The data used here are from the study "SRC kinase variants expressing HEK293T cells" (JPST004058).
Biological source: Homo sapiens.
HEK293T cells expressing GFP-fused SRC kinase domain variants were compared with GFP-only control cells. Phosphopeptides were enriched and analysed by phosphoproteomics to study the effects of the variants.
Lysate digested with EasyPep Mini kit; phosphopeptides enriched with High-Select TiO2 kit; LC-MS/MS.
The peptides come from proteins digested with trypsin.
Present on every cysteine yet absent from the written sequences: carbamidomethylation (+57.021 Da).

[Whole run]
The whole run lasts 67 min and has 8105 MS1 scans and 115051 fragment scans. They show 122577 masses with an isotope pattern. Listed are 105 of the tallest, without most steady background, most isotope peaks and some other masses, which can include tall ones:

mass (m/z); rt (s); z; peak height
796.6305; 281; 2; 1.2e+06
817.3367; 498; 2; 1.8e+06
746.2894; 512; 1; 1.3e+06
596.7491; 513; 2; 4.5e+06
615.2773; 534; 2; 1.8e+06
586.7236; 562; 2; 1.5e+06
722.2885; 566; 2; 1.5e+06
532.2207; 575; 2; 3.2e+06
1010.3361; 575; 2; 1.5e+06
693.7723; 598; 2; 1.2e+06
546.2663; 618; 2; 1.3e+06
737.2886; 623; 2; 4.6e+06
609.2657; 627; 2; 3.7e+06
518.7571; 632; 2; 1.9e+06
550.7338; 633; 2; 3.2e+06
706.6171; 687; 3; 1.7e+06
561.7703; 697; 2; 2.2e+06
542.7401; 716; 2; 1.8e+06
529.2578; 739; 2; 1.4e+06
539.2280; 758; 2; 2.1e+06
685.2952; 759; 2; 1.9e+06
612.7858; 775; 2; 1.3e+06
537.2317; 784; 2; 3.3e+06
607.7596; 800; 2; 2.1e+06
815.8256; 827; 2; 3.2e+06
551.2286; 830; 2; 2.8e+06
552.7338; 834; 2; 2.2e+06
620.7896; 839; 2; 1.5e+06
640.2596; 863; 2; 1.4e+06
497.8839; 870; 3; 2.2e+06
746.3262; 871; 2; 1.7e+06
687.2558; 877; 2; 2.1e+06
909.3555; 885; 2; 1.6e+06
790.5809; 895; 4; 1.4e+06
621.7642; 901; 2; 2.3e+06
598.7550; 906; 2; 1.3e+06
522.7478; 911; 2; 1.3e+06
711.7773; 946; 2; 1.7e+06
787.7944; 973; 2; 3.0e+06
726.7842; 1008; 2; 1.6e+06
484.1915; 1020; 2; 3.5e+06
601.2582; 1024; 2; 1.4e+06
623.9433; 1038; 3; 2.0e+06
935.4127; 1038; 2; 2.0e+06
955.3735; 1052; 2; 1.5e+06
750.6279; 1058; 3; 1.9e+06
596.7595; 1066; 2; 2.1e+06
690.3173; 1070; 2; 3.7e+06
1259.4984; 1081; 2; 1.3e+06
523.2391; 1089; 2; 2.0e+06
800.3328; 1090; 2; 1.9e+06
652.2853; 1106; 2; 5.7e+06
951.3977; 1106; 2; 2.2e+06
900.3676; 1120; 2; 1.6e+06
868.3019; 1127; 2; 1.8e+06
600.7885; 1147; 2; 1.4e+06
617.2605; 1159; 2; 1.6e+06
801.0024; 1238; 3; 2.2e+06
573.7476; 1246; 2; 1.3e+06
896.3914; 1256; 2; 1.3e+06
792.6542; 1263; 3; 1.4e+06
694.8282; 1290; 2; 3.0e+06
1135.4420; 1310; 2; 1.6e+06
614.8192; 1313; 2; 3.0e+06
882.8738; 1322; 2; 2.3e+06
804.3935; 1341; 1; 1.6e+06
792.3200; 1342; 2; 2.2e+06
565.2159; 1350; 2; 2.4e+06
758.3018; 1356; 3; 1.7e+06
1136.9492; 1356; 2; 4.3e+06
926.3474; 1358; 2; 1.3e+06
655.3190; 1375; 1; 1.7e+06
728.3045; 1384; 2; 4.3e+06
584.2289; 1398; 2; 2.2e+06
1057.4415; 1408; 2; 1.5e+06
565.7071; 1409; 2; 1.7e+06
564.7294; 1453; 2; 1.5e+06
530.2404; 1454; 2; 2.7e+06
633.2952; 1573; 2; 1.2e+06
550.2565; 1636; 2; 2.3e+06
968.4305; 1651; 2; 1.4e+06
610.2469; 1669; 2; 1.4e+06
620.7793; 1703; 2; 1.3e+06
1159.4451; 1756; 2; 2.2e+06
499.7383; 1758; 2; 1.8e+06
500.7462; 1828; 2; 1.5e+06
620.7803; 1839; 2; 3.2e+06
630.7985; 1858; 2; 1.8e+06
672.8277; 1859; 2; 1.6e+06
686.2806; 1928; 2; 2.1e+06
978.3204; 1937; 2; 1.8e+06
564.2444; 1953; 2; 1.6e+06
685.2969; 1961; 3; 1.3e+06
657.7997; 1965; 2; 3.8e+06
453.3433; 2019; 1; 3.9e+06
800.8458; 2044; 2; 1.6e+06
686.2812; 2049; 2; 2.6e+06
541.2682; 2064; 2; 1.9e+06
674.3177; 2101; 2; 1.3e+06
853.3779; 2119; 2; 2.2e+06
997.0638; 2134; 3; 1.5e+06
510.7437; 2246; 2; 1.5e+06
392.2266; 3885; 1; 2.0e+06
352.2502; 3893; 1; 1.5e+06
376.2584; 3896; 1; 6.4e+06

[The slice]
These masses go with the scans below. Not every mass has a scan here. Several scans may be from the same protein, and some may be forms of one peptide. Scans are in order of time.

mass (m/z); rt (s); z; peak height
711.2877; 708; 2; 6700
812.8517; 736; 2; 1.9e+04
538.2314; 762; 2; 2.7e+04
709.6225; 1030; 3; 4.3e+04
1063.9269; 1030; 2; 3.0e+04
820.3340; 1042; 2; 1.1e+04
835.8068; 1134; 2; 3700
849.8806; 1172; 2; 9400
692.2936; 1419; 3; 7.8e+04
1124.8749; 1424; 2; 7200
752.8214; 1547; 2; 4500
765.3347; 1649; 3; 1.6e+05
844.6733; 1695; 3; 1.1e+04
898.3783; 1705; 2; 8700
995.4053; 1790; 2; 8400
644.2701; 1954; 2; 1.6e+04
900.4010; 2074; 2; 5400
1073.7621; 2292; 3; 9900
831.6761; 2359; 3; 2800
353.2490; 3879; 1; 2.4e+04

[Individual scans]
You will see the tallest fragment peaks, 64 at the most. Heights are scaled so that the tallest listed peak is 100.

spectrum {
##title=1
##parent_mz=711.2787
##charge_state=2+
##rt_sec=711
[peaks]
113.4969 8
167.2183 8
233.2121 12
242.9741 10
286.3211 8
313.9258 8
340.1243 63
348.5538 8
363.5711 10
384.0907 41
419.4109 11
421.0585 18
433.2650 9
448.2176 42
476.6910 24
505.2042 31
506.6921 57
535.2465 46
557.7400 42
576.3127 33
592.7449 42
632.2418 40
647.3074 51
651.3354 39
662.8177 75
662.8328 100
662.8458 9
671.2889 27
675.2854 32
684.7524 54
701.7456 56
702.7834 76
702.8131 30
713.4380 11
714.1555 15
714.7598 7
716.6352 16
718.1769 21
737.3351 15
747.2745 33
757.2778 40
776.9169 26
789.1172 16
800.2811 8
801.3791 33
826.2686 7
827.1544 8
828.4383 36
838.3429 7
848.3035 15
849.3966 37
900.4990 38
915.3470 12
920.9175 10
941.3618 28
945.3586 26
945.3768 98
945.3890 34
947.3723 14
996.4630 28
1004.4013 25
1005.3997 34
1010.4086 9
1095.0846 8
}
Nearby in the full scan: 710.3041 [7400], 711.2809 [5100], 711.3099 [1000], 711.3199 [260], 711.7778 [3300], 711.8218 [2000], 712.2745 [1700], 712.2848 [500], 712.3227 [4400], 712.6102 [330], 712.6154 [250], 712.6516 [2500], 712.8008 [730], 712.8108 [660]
Peak identities: y7 945.3768, b3 340.1243, y4 632.2418, y5 747.2745, b6 675.2854, b9 1004.4013, y6 848.3035
Possible sequences:
* SHDHPTDVDY(+79.97)R | near certain
From: Pescadillo homolog (PES1, O00541)

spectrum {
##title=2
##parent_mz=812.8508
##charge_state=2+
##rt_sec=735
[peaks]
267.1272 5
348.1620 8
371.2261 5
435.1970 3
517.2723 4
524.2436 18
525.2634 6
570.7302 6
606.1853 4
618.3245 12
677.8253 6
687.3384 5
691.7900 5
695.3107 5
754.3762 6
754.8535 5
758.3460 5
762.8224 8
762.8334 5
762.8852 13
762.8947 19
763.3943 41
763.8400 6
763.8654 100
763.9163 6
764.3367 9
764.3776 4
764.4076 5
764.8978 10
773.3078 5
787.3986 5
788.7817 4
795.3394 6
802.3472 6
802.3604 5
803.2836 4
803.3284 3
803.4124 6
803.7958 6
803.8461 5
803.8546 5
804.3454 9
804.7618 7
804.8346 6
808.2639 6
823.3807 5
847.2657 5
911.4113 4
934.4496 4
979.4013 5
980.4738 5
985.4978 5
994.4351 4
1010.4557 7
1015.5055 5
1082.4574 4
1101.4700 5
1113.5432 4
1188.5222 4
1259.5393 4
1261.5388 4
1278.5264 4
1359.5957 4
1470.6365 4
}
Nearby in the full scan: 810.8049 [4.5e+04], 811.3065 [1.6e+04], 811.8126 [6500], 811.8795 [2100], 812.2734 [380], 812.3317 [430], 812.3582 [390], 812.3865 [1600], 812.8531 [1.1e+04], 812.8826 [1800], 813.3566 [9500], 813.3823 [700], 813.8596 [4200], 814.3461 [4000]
Peak identities: parent-98^2+ 763.8654, b5 524.2436, y6 618.3245, parent-17^2+ 804.3454, b3-18 348.1620, b10-98 1010.4557, y10 1101.4700, y7-98 687.3384, parent-18^2+ 803.8461, y14-17 1470.6365, y5 517.2723, y12 1259.5393, b4-18 435.1970
Possible sequences:
* HEVSASTQS(+79.97)TPASSR | toss-up
* HEVSAS(+79.97)TQSTPASSR | long shot
* HEVSAST(+79.97)QSTPASSR | long shot
From: Spectrin beta chain, non-erythrocytic 1 (SPTBN1, Q01082)

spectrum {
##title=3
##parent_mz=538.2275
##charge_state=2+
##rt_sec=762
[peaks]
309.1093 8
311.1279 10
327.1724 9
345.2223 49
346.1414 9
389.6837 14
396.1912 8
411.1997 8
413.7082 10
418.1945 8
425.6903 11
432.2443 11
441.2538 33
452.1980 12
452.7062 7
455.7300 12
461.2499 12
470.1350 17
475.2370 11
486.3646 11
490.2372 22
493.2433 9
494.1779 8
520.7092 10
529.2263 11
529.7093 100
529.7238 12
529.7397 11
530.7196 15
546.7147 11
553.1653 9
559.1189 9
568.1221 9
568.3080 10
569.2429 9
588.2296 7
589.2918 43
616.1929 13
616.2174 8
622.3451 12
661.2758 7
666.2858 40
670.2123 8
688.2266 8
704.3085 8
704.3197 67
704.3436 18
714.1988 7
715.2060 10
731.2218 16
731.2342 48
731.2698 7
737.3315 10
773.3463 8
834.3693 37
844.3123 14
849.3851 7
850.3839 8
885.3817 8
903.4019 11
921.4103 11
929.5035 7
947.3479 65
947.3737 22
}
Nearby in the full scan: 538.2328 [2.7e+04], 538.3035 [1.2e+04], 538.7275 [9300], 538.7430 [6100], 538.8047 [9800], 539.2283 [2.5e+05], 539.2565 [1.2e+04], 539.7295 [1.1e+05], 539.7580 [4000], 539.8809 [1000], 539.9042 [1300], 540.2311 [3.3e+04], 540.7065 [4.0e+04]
Peak identities: parent-17^2+ 529.7093, y6 704.3197, y7 947.3479, y3 345.2223, b5 731.2342, y5 589.2918, b3-17 470.1350, b6 844.3123, b4 616.1929, parent-18^2+ isotope 529.7238, parent-18^2+ 529.2263, b5-17 714.1988
Possible sequences:
* KY(+79.97)DEDLGR | near certain
From: Spermatogenesis-associated serine-rich protein 2 (SPATS2, Q86XZ4)

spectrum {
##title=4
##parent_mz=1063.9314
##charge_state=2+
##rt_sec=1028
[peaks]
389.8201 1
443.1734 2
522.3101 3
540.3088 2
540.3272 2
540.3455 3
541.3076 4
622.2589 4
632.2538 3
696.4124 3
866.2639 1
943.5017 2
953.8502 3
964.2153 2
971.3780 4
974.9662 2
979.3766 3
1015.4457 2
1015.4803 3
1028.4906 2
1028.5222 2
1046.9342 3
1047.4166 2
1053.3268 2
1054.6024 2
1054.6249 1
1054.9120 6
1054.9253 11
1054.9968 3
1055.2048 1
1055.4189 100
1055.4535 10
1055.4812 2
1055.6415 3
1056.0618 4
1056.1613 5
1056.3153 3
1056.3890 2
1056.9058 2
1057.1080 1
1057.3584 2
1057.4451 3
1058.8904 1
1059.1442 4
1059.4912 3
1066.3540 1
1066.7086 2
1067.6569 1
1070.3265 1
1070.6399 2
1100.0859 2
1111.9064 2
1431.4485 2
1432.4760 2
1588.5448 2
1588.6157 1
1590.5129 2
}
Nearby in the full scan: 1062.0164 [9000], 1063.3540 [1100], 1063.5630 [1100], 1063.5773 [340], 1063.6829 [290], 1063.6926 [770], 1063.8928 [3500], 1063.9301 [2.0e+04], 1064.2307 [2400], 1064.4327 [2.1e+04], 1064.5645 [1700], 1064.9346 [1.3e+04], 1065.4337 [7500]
Peak identities: parent-17^2+ 1055.4189, parent-18^2+ 1054.9253, b6-18 622.2589, y17^2+ 971.3780, y7 696.4124, y5 540.3088, b12 1431.4485, y10 1028.4906, y14 1588.6157, b7-17 866.2639
Possible sequences:
* QGSEHTY(+79.97)ESCGDGVPAPQK | likely
From: Ubiquitin carboxyl-terminal hydrolase 36 (USP36, Q9P275), if the peptide is right

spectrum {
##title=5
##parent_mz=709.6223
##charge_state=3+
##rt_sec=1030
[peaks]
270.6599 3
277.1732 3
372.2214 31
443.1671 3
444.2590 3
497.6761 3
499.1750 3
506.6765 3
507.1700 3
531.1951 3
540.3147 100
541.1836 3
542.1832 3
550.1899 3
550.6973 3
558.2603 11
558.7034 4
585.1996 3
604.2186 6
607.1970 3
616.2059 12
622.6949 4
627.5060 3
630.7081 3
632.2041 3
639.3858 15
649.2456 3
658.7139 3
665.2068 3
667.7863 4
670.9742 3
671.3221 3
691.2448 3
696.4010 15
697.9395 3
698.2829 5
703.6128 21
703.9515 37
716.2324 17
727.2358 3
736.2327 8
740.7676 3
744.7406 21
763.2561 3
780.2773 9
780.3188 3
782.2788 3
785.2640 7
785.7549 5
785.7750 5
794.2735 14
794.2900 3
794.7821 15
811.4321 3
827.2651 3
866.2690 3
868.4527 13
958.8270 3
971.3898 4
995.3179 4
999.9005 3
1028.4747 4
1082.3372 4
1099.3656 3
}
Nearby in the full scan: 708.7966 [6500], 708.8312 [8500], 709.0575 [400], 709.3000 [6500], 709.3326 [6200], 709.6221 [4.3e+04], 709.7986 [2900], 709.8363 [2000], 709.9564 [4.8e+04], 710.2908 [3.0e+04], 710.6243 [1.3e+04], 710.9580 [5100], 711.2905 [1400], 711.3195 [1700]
Peak identities: y5 540.3147, parent-17^3+ 703.9515, y3 372.2214, b13^2+ 744.7406, parent-18^3+ 703.6128, b12^2+ 716.2324, y6 639.3858, y7 696.4010, b14^2+ isotope 794.7821, b14^2+ 794.2735, y9 868.4527, y11^2+ 558.2603, b13-17^2+ 736.2327, b14-18^2+ 785.2640, b14-17^2+ 785.7549, y17^2+ 971.3898, b8-17 995.3179, b9-17 1082.3372, y10 1028.4747, y8 811.4321, b7-17 866.2690, b9-18^2+ 541.1836, y5^2+ 270.6599, b8-18^2+ 497.6761, y18^2+ 999.9005, b11^2+ 658.7139, b8^2+ 506.6765, b9^2+ 550.1899, b9 1099.3656
Possible sequences:
* QGSEHTY(+79.97)ESCGDGVPAPQK | very likely
From: Ubiquitin carboxyl-terminal hydrolase 36 (USP36, Q9P275)

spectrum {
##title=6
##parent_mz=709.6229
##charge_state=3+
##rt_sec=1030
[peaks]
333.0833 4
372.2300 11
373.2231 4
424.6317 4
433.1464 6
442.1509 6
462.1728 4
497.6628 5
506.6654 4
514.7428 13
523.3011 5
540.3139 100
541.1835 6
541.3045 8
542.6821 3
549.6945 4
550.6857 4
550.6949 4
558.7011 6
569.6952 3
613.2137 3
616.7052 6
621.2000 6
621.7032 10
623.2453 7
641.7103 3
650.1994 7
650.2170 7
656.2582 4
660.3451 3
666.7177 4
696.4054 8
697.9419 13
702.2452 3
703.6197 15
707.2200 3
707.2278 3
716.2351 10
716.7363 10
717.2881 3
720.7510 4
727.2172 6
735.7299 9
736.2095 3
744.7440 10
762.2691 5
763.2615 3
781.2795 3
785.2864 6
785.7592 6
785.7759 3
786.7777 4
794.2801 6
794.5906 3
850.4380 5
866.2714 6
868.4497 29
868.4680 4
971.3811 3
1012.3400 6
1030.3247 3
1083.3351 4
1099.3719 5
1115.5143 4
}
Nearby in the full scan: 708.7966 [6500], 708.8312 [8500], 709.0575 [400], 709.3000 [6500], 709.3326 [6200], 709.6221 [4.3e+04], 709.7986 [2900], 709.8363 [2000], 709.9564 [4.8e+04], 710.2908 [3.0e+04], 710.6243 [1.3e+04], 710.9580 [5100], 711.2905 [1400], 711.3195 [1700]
The same precursor as scan 5 and at about the same time. The peaks in common include that scan's b12^2+, b13^2+, b14^2+, y3, y5, y7, y9 and y17^2+.
Peak identities: y5 540.3139, y9 868.4497, parent-18^3+ 703.6197, y10^2+ 514.7428, y3 372.2300, b12^2+ isotope 716.7363, b12^2+ 716.2351, b13^2+ 744.7440, b10-17^2+ 621.7032, b13-18^2+ 735.7299, y7 696.4054, b11-17^2+ 650.1994, b6-17 623.2453, b9-18^2+ 541.1835, b14-17^2+ 785.7592, b7^2+ 442.1509, b8 1012.3400, b7-17 866.2714, b10-18^2+ 621.2000, b7-18^2+ 433.1464, b14^2+ 794.2801, y9-18 850.4380, b8-18^2+ 497.6628, b9 1099.3719, b8^2+ 506.6654, y11 1115.5143, internal-CGD 333.0833, b12-18^2+ 707.2278, y17^2+ 971.3811
Possible sequences:
* QGSEHTY(+79.97)ESCGDGVPAPQK | near certain
From: Ubiquitin carboxyl-terminal hydrolase 36 (USP36, Q9P275)

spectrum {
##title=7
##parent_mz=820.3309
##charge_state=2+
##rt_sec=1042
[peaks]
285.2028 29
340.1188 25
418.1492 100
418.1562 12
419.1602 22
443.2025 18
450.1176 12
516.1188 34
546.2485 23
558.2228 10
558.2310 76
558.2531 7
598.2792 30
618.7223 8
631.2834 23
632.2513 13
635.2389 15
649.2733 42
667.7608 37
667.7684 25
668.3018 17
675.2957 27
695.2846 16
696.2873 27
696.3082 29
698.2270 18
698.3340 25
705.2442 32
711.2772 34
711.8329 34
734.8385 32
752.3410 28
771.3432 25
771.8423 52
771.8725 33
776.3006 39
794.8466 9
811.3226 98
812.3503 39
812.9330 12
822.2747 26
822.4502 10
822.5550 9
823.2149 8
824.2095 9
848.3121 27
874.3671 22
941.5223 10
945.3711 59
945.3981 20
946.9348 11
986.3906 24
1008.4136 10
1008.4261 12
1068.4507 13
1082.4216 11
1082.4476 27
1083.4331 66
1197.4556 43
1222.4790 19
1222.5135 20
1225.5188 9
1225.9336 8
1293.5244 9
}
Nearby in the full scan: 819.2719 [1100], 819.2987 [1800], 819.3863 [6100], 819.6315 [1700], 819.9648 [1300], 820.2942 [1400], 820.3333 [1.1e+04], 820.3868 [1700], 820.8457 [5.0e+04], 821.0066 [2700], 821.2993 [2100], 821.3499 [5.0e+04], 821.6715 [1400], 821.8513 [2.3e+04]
Relative to scan 1, the neutral mass is about 218.10 Da heavier. Recurring here: scan 1's y4, y6 and y7. Shifted by that mass: that scan's b3 to 558.2310 (b5 here), b9 to 1222.5135 (b11 here).
Peak identities: y2 418.1492, parent-18^2+ 811.3226, b5 558.2310, y7 945.3711, y9 1197.4556, y12-17^2+ 776.3006, y10^2+ 667.7608, y11^2+ 711.2772, y6 848.3121, parent-98^2+ 771.3432, b11 1222.5135, b4 443.2025, b6 695.2846, y4 632.2513, y8 1082.4216, b9 1008.4136
Possible sequences:
* AFSHDHPTDVDY(+79.97)R | near certain
From: Pescadillo homolog (PES1, O00541)

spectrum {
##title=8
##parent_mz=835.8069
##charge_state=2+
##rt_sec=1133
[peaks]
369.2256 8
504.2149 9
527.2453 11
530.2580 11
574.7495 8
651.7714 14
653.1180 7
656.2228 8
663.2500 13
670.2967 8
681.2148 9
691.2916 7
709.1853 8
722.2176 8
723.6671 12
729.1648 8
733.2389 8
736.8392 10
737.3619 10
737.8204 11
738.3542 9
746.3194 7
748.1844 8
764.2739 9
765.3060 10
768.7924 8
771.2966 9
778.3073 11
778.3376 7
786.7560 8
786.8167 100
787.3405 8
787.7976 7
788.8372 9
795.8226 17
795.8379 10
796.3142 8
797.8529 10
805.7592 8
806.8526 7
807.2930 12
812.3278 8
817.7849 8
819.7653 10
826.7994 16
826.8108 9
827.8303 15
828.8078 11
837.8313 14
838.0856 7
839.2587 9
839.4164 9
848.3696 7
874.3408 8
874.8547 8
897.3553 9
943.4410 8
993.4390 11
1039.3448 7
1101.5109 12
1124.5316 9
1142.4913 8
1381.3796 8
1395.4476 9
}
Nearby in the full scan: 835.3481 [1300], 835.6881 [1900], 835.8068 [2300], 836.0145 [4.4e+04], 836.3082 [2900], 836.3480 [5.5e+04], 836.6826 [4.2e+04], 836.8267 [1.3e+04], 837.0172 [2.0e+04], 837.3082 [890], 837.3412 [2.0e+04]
Peak identities: parent-98^2+ 786.8167, parent-18^2+ 826.7994, b10 1395.4476, y5 746.3194, b8 1039.3448
Possible sequences:
* Y(+79.97)ERGS(+79.97)ATNY(+79.97)ITR | long shot
* Y(+79.97)ERGSAT(+79.97)NY(+79.97)ITR | long shot
* YERGS(+79.97)AT(+79.97)NY(+79.97)ITR | long shot
From: Pescadillo homolog (PES1, O00541), if the peptide is right

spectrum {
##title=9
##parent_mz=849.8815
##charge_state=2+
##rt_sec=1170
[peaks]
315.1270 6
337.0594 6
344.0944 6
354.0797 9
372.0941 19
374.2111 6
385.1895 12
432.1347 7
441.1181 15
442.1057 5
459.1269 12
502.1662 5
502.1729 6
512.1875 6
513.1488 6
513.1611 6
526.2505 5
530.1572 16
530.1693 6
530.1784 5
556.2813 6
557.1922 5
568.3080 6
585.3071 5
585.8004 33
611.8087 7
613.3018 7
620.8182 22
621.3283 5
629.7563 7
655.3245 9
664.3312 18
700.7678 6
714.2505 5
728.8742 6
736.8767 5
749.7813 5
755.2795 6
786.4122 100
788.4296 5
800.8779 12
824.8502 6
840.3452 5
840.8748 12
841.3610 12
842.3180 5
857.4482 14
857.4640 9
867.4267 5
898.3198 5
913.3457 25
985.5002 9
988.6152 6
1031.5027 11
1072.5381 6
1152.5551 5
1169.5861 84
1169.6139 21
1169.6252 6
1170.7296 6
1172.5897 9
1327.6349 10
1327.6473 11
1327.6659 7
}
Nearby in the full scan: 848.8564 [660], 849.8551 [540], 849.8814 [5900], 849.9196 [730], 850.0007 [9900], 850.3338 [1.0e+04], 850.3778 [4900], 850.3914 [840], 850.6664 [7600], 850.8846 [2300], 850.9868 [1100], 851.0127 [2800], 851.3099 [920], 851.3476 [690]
Peak identities: y7 786.4122, y11 1169.5861, b8 913.3457, y12^2+ 620.8182, b2 372.0941, y13^2+ 664.3312, b3-18 441.1181, y8 857.4482, parent-98^2+ 800.8779, y7-17^2+ 385.1895, parent-17^2+ 841.3610, b3 459.1269, parent-18^2+ 840.8748, y13-18^2+ 655.3245, b2-18 354.0797, y9 985.5002, y12-18^2+ 611.8087, y13 1327.6659, a4 502.1729, y10 1072.5381, b4 530.1693, a2 344.0944, y11-17 1152.5551, b7 842.3180, b6 714.2505, y11^2+ 585.3071, b3-17 442.1057
Possible sequences:
* Y(+79.97)QSAPSQAPGNTIER | near certain
From: Spermatogenesis-associated serine-rich protein 2 (SPATS2, Q86XZ4)

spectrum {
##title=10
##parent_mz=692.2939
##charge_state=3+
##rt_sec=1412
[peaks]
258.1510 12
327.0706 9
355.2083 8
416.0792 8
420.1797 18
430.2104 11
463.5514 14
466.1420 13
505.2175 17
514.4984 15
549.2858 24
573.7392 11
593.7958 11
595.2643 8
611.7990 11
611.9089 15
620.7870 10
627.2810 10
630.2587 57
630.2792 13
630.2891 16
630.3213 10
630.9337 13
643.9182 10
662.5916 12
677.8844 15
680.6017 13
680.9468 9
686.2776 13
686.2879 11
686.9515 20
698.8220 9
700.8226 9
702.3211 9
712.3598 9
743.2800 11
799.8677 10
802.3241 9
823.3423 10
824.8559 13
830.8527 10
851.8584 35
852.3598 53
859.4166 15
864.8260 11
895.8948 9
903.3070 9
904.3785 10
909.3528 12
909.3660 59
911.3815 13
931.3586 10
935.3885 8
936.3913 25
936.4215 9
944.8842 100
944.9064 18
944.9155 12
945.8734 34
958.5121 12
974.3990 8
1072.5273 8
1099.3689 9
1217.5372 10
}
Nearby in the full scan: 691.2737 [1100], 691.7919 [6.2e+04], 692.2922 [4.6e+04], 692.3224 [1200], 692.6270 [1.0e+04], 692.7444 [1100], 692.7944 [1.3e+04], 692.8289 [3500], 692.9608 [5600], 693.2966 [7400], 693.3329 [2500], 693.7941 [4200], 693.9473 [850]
Peak identities: y16^2+ 944.8842, y15^2+ 909.3660, y16^3+ 630.2587, y14^2+ isotope 852.3598, y14^2+ 851.8584, y5 549.2858, internal-FYGH 505.2175, y7 859.4166, y7^2+ 430.2104, parent-18^3+ 686.2879, y10^2+ 593.7958, y13^2+ 823.3423, b10-18 1099.3689, y6 712.3598, y3 355.2083, y9 1072.5273
Possible sequences:
* SVADGY(+79.97)SENNVFYGHHAK | very likely
* SVADGYS(+79.97)ENNVFYGHHAK | long shot
From: WD repeat-containing protein 1 (WDR1, O75083)

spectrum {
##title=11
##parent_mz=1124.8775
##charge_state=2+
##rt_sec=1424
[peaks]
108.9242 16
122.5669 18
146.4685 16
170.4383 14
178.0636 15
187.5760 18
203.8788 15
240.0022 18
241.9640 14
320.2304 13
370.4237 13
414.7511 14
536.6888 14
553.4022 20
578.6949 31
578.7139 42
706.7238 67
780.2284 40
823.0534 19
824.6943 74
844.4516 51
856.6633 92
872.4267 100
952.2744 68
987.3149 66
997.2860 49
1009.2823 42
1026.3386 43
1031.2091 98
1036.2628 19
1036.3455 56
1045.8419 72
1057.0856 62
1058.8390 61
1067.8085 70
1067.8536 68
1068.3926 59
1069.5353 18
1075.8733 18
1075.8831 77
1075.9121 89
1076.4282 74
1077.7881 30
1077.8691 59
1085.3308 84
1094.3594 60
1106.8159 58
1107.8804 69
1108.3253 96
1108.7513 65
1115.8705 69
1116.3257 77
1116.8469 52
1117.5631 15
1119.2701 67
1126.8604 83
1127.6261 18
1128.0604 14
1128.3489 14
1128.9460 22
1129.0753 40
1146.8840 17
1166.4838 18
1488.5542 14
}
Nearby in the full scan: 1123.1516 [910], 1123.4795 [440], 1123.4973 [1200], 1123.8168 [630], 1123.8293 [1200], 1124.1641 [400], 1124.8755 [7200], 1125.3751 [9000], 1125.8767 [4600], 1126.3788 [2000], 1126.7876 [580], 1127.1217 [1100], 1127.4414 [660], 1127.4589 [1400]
Peak identities: parent-98^2+ 1075.8831, parent-18^2+ 1115.8705, b8 952.2744, b10-98 1026.3386, b9 1009.2823, b6 780.2284
Possible sequences:
* HSCS(+79.97)PMGDGDPEAMEES(+79.97)PR | long shot
* HS(+79.97)CSPMGDGDPEAMEES(+79.97)PR | long shot
From: Ubiquitin carboxyl-terminal hydrolase 36 (USP36, Q9P275), if the peptide is right

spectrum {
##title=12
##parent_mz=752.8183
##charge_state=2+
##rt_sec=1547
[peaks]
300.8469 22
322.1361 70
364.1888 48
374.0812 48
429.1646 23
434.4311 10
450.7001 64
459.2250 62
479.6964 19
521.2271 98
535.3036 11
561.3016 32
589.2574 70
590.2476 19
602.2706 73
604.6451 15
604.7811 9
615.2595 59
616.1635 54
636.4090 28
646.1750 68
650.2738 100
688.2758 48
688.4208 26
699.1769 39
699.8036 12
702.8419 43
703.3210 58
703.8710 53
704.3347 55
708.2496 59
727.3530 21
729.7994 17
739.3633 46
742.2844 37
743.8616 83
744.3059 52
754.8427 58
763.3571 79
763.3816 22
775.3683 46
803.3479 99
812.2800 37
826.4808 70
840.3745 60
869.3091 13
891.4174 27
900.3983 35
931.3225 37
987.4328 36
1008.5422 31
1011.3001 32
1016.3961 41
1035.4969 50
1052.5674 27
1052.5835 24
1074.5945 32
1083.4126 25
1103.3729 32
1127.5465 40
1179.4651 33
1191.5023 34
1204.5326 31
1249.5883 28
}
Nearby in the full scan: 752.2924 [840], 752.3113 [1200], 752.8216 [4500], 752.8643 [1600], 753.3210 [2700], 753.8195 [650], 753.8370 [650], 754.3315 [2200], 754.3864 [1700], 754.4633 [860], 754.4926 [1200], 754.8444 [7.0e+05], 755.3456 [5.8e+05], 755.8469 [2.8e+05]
Peak identities: y6 650.2738, y5 521.2271, y7 763.3571, parent-17^2+ 744.3059, b5 742.2844, y8 891.4174
Possible sequences:
* Y(+79.97)ELQQLEGSSDR | very likely
From: DNA repair protein RAD50 (RAD50, Q92878)

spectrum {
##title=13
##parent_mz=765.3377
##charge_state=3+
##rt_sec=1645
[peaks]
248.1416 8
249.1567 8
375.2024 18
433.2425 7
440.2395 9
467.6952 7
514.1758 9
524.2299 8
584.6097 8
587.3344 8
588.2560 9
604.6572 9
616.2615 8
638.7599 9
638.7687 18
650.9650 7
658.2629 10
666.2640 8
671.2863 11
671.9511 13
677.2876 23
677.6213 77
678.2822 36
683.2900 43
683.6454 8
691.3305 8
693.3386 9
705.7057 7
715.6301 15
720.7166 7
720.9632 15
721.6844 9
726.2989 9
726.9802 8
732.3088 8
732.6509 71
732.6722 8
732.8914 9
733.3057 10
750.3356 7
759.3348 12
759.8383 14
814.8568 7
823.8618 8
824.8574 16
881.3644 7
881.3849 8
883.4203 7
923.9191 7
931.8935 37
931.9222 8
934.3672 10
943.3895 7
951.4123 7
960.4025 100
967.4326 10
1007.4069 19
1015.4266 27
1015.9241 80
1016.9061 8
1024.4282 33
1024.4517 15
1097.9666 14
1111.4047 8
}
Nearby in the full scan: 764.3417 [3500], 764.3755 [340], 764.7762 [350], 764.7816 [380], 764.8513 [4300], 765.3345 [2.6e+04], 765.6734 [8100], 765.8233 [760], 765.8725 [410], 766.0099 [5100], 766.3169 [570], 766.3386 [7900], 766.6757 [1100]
Peak identities: y15^2+ 960.4025, y16-17^2+ 1015.9241, y16^3+ 683.2900, y14^2+ 931.8935, y16^2+ 1024.4282, y16-18^2+ 1015.4266, b3 375.2024, y9^2+ 638.7687, y17^2+ 1097.9666, y11^2+ isotope 759.8383, y11^2+ 759.3348, y6 934.3672, y3 440.2395, y12^2+ 823.8618, parent-98^3+ 732.6722, y7^2+ 524.2299, y17^3+ 732.3088, y5 691.3305, y15-18^2+ 951.4123, y13^2+ 881.3644, y6^2+ 467.6952, y11-18^2+ 750.3356, y12-18^2+ 814.8568
Possible sequences:
* VFQGTDEQLNDLY(+79.97)HNHQR | near certain
From: DNA repair protein RAD50 (RAD50, Q92878)

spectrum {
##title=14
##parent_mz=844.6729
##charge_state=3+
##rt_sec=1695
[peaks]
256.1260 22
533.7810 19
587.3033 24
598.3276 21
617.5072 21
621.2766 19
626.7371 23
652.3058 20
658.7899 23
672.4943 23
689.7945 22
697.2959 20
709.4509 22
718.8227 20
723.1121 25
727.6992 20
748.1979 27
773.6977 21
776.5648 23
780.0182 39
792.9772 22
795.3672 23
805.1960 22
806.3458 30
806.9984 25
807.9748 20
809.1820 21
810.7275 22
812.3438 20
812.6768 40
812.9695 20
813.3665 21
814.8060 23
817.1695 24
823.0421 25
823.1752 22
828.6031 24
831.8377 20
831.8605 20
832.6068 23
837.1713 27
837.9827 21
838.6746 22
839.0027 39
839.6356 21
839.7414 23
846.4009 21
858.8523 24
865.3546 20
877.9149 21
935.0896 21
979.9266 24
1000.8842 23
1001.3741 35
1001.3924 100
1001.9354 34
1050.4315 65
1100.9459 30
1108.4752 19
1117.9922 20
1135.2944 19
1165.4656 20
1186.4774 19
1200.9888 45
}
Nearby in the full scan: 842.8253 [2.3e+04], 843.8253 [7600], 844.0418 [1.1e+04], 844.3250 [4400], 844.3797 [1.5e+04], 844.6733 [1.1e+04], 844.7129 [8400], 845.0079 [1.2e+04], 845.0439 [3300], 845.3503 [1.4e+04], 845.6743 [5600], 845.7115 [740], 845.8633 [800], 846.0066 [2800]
Peak identities: y18^2+ 1050.4315, y21^2+ 1200.9888, parent-17^3+ 839.0027, y19^2+ 1100.9459, y17^2+ 1000.8842, parent-18^3+ 838.6746, y20^2+ 1165.4656
Possible sequences:
* MAETVDTSEMVNGATEQRTS(+79.97)S(+79.97)K | long shot
* MAETVDTSEMVNGAT(+79.97)EQRTSS(+79.97)K | long shot
* MAETVDTSEMVNGAT(+79.97)EQRTS(+79.97)SK | long shot
* MAETVDTSEMVNGATEQRT(+79.97)SS(+79.97)K | long shot
From: Spectrin beta chain, non-erythrocytic 1 (SPTBN1, Q01082), if the peptide is right

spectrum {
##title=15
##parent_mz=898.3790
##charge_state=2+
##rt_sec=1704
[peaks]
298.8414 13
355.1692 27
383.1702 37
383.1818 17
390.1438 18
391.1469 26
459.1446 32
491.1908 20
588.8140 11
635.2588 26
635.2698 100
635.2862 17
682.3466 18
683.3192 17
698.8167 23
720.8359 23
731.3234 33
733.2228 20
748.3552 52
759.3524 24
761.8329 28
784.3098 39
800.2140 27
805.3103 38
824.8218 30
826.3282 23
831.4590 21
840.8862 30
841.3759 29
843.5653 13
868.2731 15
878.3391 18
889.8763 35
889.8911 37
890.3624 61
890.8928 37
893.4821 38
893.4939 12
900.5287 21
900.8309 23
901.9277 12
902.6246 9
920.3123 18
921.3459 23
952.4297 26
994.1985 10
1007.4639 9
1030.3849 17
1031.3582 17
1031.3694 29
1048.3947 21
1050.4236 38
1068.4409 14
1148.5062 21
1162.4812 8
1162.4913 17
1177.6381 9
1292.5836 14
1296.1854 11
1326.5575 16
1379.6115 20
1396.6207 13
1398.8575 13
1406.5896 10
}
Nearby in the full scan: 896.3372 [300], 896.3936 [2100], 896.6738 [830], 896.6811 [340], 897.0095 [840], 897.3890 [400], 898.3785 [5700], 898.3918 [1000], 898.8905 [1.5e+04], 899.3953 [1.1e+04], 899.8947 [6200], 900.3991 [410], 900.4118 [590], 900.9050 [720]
Peak identities: b5 635.2698, b6 748.3552, y12^2+ 784.3098, y6 805.3103, parent-17^2+ 889.8763, b6-17 731.3234, y8-17 1031.3694, y8 1048.3947, y2 390.1438, y8-18 1030.3849, b12 1406.5896
Possible sequences:
* DIENYIQDGKDDY(+79.97)K | very likely
From: DNA repair protein RAD50 (RAD50, Q92878)

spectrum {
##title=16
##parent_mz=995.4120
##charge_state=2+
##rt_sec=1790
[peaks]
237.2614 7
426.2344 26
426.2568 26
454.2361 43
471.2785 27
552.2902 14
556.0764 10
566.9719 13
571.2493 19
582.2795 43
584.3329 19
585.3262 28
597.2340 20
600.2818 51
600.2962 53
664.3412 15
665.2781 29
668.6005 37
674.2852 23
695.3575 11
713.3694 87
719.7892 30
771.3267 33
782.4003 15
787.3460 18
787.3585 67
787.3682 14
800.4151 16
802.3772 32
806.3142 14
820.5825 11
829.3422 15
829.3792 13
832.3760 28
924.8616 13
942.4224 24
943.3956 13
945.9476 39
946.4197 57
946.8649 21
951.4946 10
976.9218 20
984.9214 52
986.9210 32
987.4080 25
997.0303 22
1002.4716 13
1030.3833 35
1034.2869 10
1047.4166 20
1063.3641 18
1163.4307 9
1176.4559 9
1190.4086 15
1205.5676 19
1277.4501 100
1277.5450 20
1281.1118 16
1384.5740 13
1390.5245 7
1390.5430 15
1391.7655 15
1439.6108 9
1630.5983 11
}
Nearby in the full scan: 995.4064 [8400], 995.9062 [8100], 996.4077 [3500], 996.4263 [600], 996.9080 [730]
Peak identities: y10 1277.4501, b6 713.3694, y7 787.3585, parent-98^2+ 946.4197, b5 600.2818, b5-18 582.2795, y8 1030.3833, b8-18 942.4224, b7 800.4151, b7-18 782.4003, y9 1190.4086, y11 1390.5430, y13-18 1630.5983, b6-18 695.3575
Possible sequences:
* EVLEEISCY(+79.97)PENNDAK | very likely
From: Peripheral plasma membrane protein CASK (CASK, O14936)

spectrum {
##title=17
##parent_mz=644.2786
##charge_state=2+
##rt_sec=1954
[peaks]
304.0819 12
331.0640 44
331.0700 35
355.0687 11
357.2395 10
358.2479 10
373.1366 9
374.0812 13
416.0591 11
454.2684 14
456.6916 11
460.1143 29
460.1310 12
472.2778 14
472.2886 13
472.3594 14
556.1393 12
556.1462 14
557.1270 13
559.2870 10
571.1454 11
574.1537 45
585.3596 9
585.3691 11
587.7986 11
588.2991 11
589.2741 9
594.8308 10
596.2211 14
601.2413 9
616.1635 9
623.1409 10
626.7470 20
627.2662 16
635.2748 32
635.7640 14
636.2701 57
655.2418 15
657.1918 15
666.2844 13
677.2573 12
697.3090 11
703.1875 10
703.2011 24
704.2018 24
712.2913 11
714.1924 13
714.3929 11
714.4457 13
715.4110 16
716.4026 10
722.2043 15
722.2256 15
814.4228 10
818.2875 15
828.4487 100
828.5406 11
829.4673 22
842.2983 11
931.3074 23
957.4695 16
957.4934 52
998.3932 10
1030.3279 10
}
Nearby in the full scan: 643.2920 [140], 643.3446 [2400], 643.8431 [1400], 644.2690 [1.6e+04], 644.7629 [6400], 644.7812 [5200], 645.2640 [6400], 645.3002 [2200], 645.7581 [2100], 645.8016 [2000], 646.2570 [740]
Peak identities: y7 828.4487, y8 957.4934, b4 574.1537, b2 331.0700, parent-18^2+ 635.2748, b3 460.1143, b5 703.2011, b7 931.3074, y4-18 454.2684, b4-18 556.1462, parent-17^2+ 635.7640, y4 472.2778, b4-17 557.1270, y6 714.3929, internal-ENE 373.1366, y5 585.3596, internal-Y(+79.97)ENE 616.1635
Possible sequences:
* SY(+79.97)ENELDPLK | near certain
From: DNA repair protein RAD50 (RAD50, Q92878)

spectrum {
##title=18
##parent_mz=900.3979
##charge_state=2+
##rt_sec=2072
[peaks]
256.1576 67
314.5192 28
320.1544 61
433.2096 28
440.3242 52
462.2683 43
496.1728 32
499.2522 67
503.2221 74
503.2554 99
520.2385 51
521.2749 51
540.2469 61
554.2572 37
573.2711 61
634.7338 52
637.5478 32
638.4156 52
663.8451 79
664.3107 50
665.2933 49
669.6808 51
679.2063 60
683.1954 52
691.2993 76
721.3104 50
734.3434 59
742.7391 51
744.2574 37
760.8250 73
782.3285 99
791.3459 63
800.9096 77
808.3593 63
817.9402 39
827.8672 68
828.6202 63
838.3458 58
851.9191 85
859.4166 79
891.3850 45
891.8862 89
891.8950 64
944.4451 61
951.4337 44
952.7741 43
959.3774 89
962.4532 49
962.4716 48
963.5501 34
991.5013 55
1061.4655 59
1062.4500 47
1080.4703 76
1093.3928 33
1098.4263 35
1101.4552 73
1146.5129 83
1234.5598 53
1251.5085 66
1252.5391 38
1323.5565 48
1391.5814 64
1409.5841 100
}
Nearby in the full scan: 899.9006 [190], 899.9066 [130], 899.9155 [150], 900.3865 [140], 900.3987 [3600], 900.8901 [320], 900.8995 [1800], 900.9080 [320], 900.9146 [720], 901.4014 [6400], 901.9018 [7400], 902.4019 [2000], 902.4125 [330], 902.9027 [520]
Peak identities: y12 1409.5841, y14-18^2+ 782.3285, parent-17^2+ 891.8862, y10 1251.5085, y12-18 1391.5814, y14^2+ 791.3459, b3 320.1544, y8^2+ 540.2469, b10-18 944.4451, y8-18 1061.4655, y6 838.3458, b8 721.3104, b10 962.4532, y8-17 1062.4500, parent-18^2+ 891.3850, y7 951.4337
Possible sequences:
* FATASADGQIY(+79.97)IYDGK | toss-up
* FATASADGQIYIY(+79.97)DGK | toss-up
From: WD repeat-containing protein 1 (WDR1, O75083)

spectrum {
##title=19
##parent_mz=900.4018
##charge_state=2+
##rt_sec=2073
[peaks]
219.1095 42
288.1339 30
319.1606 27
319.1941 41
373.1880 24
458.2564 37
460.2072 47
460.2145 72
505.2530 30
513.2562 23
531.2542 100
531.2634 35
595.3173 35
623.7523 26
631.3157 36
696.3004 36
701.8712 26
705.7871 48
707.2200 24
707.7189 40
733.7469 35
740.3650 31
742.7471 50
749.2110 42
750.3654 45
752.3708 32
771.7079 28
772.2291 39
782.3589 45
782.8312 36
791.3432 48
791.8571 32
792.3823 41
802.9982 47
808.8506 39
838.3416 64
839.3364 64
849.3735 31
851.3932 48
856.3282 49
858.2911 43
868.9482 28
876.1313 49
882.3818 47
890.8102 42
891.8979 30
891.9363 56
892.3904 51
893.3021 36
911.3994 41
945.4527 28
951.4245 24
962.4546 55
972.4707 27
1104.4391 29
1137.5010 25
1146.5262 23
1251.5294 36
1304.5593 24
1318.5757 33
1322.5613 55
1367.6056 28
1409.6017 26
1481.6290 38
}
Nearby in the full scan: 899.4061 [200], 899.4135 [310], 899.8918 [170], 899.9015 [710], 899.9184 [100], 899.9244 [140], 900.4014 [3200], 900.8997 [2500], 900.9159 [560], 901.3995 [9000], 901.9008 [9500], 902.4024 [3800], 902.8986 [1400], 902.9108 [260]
Peak identities: b6-18 531.2542, b5-18 460.2145, y6 838.3416, y11 1322.5613, b10 962.4546, y14^2+ 791.3432, parent-98^2+ 851.3932, b2 219.1095, b13 1481.6290, y12-18^2+ 696.3004, y14-17^2+ 782.8312, y10 1251.5294, y5 595.3173, b12 1318.5757, b9 849.3735, parent-17^2+ 891.8979, y3 319.1606, y12 1409.6017, y7 951.4245, b4-18 373.1880, y11-18 1304.5593
Possible sequences:
* FATASADGQIY(+79.97)IYDGK | near certain
From: WD repeat-containing protein 1 (WDR1, O75083)

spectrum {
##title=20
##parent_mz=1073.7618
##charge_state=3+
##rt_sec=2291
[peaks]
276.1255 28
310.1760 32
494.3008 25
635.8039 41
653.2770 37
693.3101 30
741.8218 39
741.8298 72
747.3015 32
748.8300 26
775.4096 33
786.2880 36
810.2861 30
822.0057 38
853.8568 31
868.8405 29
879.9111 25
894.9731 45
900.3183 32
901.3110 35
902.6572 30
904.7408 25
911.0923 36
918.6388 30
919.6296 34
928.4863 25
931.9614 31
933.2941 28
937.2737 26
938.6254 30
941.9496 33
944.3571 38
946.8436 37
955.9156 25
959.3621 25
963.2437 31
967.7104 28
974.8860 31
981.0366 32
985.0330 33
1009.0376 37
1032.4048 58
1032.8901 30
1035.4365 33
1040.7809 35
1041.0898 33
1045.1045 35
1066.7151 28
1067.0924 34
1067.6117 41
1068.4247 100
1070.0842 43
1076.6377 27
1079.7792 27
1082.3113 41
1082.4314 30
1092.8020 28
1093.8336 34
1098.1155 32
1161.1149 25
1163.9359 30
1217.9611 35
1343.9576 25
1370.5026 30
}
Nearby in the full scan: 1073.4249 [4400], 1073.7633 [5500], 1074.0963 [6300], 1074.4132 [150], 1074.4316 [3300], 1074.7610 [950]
Peak identities: -
Possible sequences:
* S(+79.97)RSHSDNDRPNCSWNTQYSSAYYTSR | long shot

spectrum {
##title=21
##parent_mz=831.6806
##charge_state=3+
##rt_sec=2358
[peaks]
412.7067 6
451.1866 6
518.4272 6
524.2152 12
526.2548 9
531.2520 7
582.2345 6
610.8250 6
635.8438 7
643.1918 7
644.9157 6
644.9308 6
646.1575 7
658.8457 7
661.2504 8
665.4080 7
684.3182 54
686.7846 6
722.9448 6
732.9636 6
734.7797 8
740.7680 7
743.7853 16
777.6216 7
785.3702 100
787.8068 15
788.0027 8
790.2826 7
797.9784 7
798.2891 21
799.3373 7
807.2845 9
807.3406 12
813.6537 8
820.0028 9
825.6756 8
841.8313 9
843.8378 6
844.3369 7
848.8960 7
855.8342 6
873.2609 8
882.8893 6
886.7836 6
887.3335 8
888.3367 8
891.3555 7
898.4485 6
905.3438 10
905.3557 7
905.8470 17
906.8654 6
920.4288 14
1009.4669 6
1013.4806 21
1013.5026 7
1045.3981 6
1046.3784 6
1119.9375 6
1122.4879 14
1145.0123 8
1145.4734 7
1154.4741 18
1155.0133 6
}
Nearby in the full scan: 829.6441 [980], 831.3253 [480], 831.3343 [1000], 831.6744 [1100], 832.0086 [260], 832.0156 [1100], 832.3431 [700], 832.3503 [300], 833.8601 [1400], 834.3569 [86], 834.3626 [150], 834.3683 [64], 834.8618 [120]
Peak identities: y7 785.3702, y6 684.3182, y9 1013.4806, b13^2+ 798.2891, y12^2+ 743.7853, b8 920.4288, b10 1122.4879, b7 807.3406, b5 524.2152, y4 526.2548, y12-18^2+ 734.7797, parent-18^3+ 825.6756, y14^2+ isotope 844.3369, y19-17^2+ 1145.4734, b15^2+ 905.3557, b12^2+ 740.7680, internal-ATYD 451.1866, y8 898.4485, y14^2+ 843.8378
Possible sequences:
* DAEAHPWLSDY(+79.97)DDLTSATYDK | near certain
From: Peroxisomal targeting signal 1 receptor (PEX5, P50542)

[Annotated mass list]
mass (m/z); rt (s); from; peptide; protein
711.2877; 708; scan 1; SHDHPTDVDY(+79.97)R; PES1
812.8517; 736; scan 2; HEVSASTQS(+79.97)TPASSR (site uncertain); SPTBN1
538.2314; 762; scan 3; KY(+79.97)DEDLGR; SPATS2
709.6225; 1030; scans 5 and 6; QGSEHTY(+79.97)ESCGDGVPAPQK; USP36
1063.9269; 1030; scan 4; QGSEHTY(+79.97)ESCGDGVPAPQK (uncertain); USP36, if the peptide is right
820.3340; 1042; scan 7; AFSHDHPTDVDY(+79.97)R; PES1
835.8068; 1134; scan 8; Y(+79.97)ERGS(+79.97)ATNY(+79.97)ITR (only a guess); PES1, if the peptide is right
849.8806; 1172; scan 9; Y(+79.97)QSAPSQAPGNTIER; SPATS2
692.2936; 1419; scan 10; SVADGY(+79.97)SENNVFYGHHAK (site uncertain); WDR1
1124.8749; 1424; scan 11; HSCS(+79.97)PMGDGDPEAMEES(+79.97)PR (only a guess); USP36, if the peptide is right
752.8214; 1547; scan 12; Y(+79.97)ELQQLEGSSDR; RAD50
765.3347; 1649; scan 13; VFQGTDEQLNDLY(+79.97)HNHQR; RAD50
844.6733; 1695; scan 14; MAETVDTSEMVNGATEQRTS(+79.97)S(+79.97)K (only a guess); SPTBN1, if the peptide is right
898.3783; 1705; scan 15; DIENYIQDGKDDY(+79.97)K; RAD50
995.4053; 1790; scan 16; EVLEEISCY(+79.97)PENNDAK; CASK
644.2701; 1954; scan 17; SY(+79.97)ENELDPLK; RAD50
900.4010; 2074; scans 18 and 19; FATASADGQIY(+79.97)IYDGK; WDR1
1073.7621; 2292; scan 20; S(+79.97)RSHSDNDRPNCSWNTQYSSAYYTSR (only a guess); -
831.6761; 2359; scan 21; DAEAHPWLSDY(+79.97)DDLTSATYDK; PEX5
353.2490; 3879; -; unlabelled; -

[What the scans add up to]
- Scans 1 and 7: 2 peptides of Pescadillo homolog (PES1, O00541). These scans cover residues 206-218 of its 588 residues. Scan 8 may belong here too.
- Scans 3 and 9: 2 peptides of Spermatogenesis-associated serine-rich protein 2 (SPATS2, Q86XZ4). These scans cover residues 343-350 and 488-502 of its 545 residues.
- Scans 10, 18 and 19: 2 peptides of WD repeat-containing protein 1 (WDR1, O75083). These scans cover residues 204-219 and 517-534 of its 606 residues.
- Scans 12, 13, 15 and 17: 4 peptides of DNA repair protein RAD50 (RAD50, Q92878). These scans cover residues 243-252, 296-313, 462-473 and 960-973 of its 1312 residues.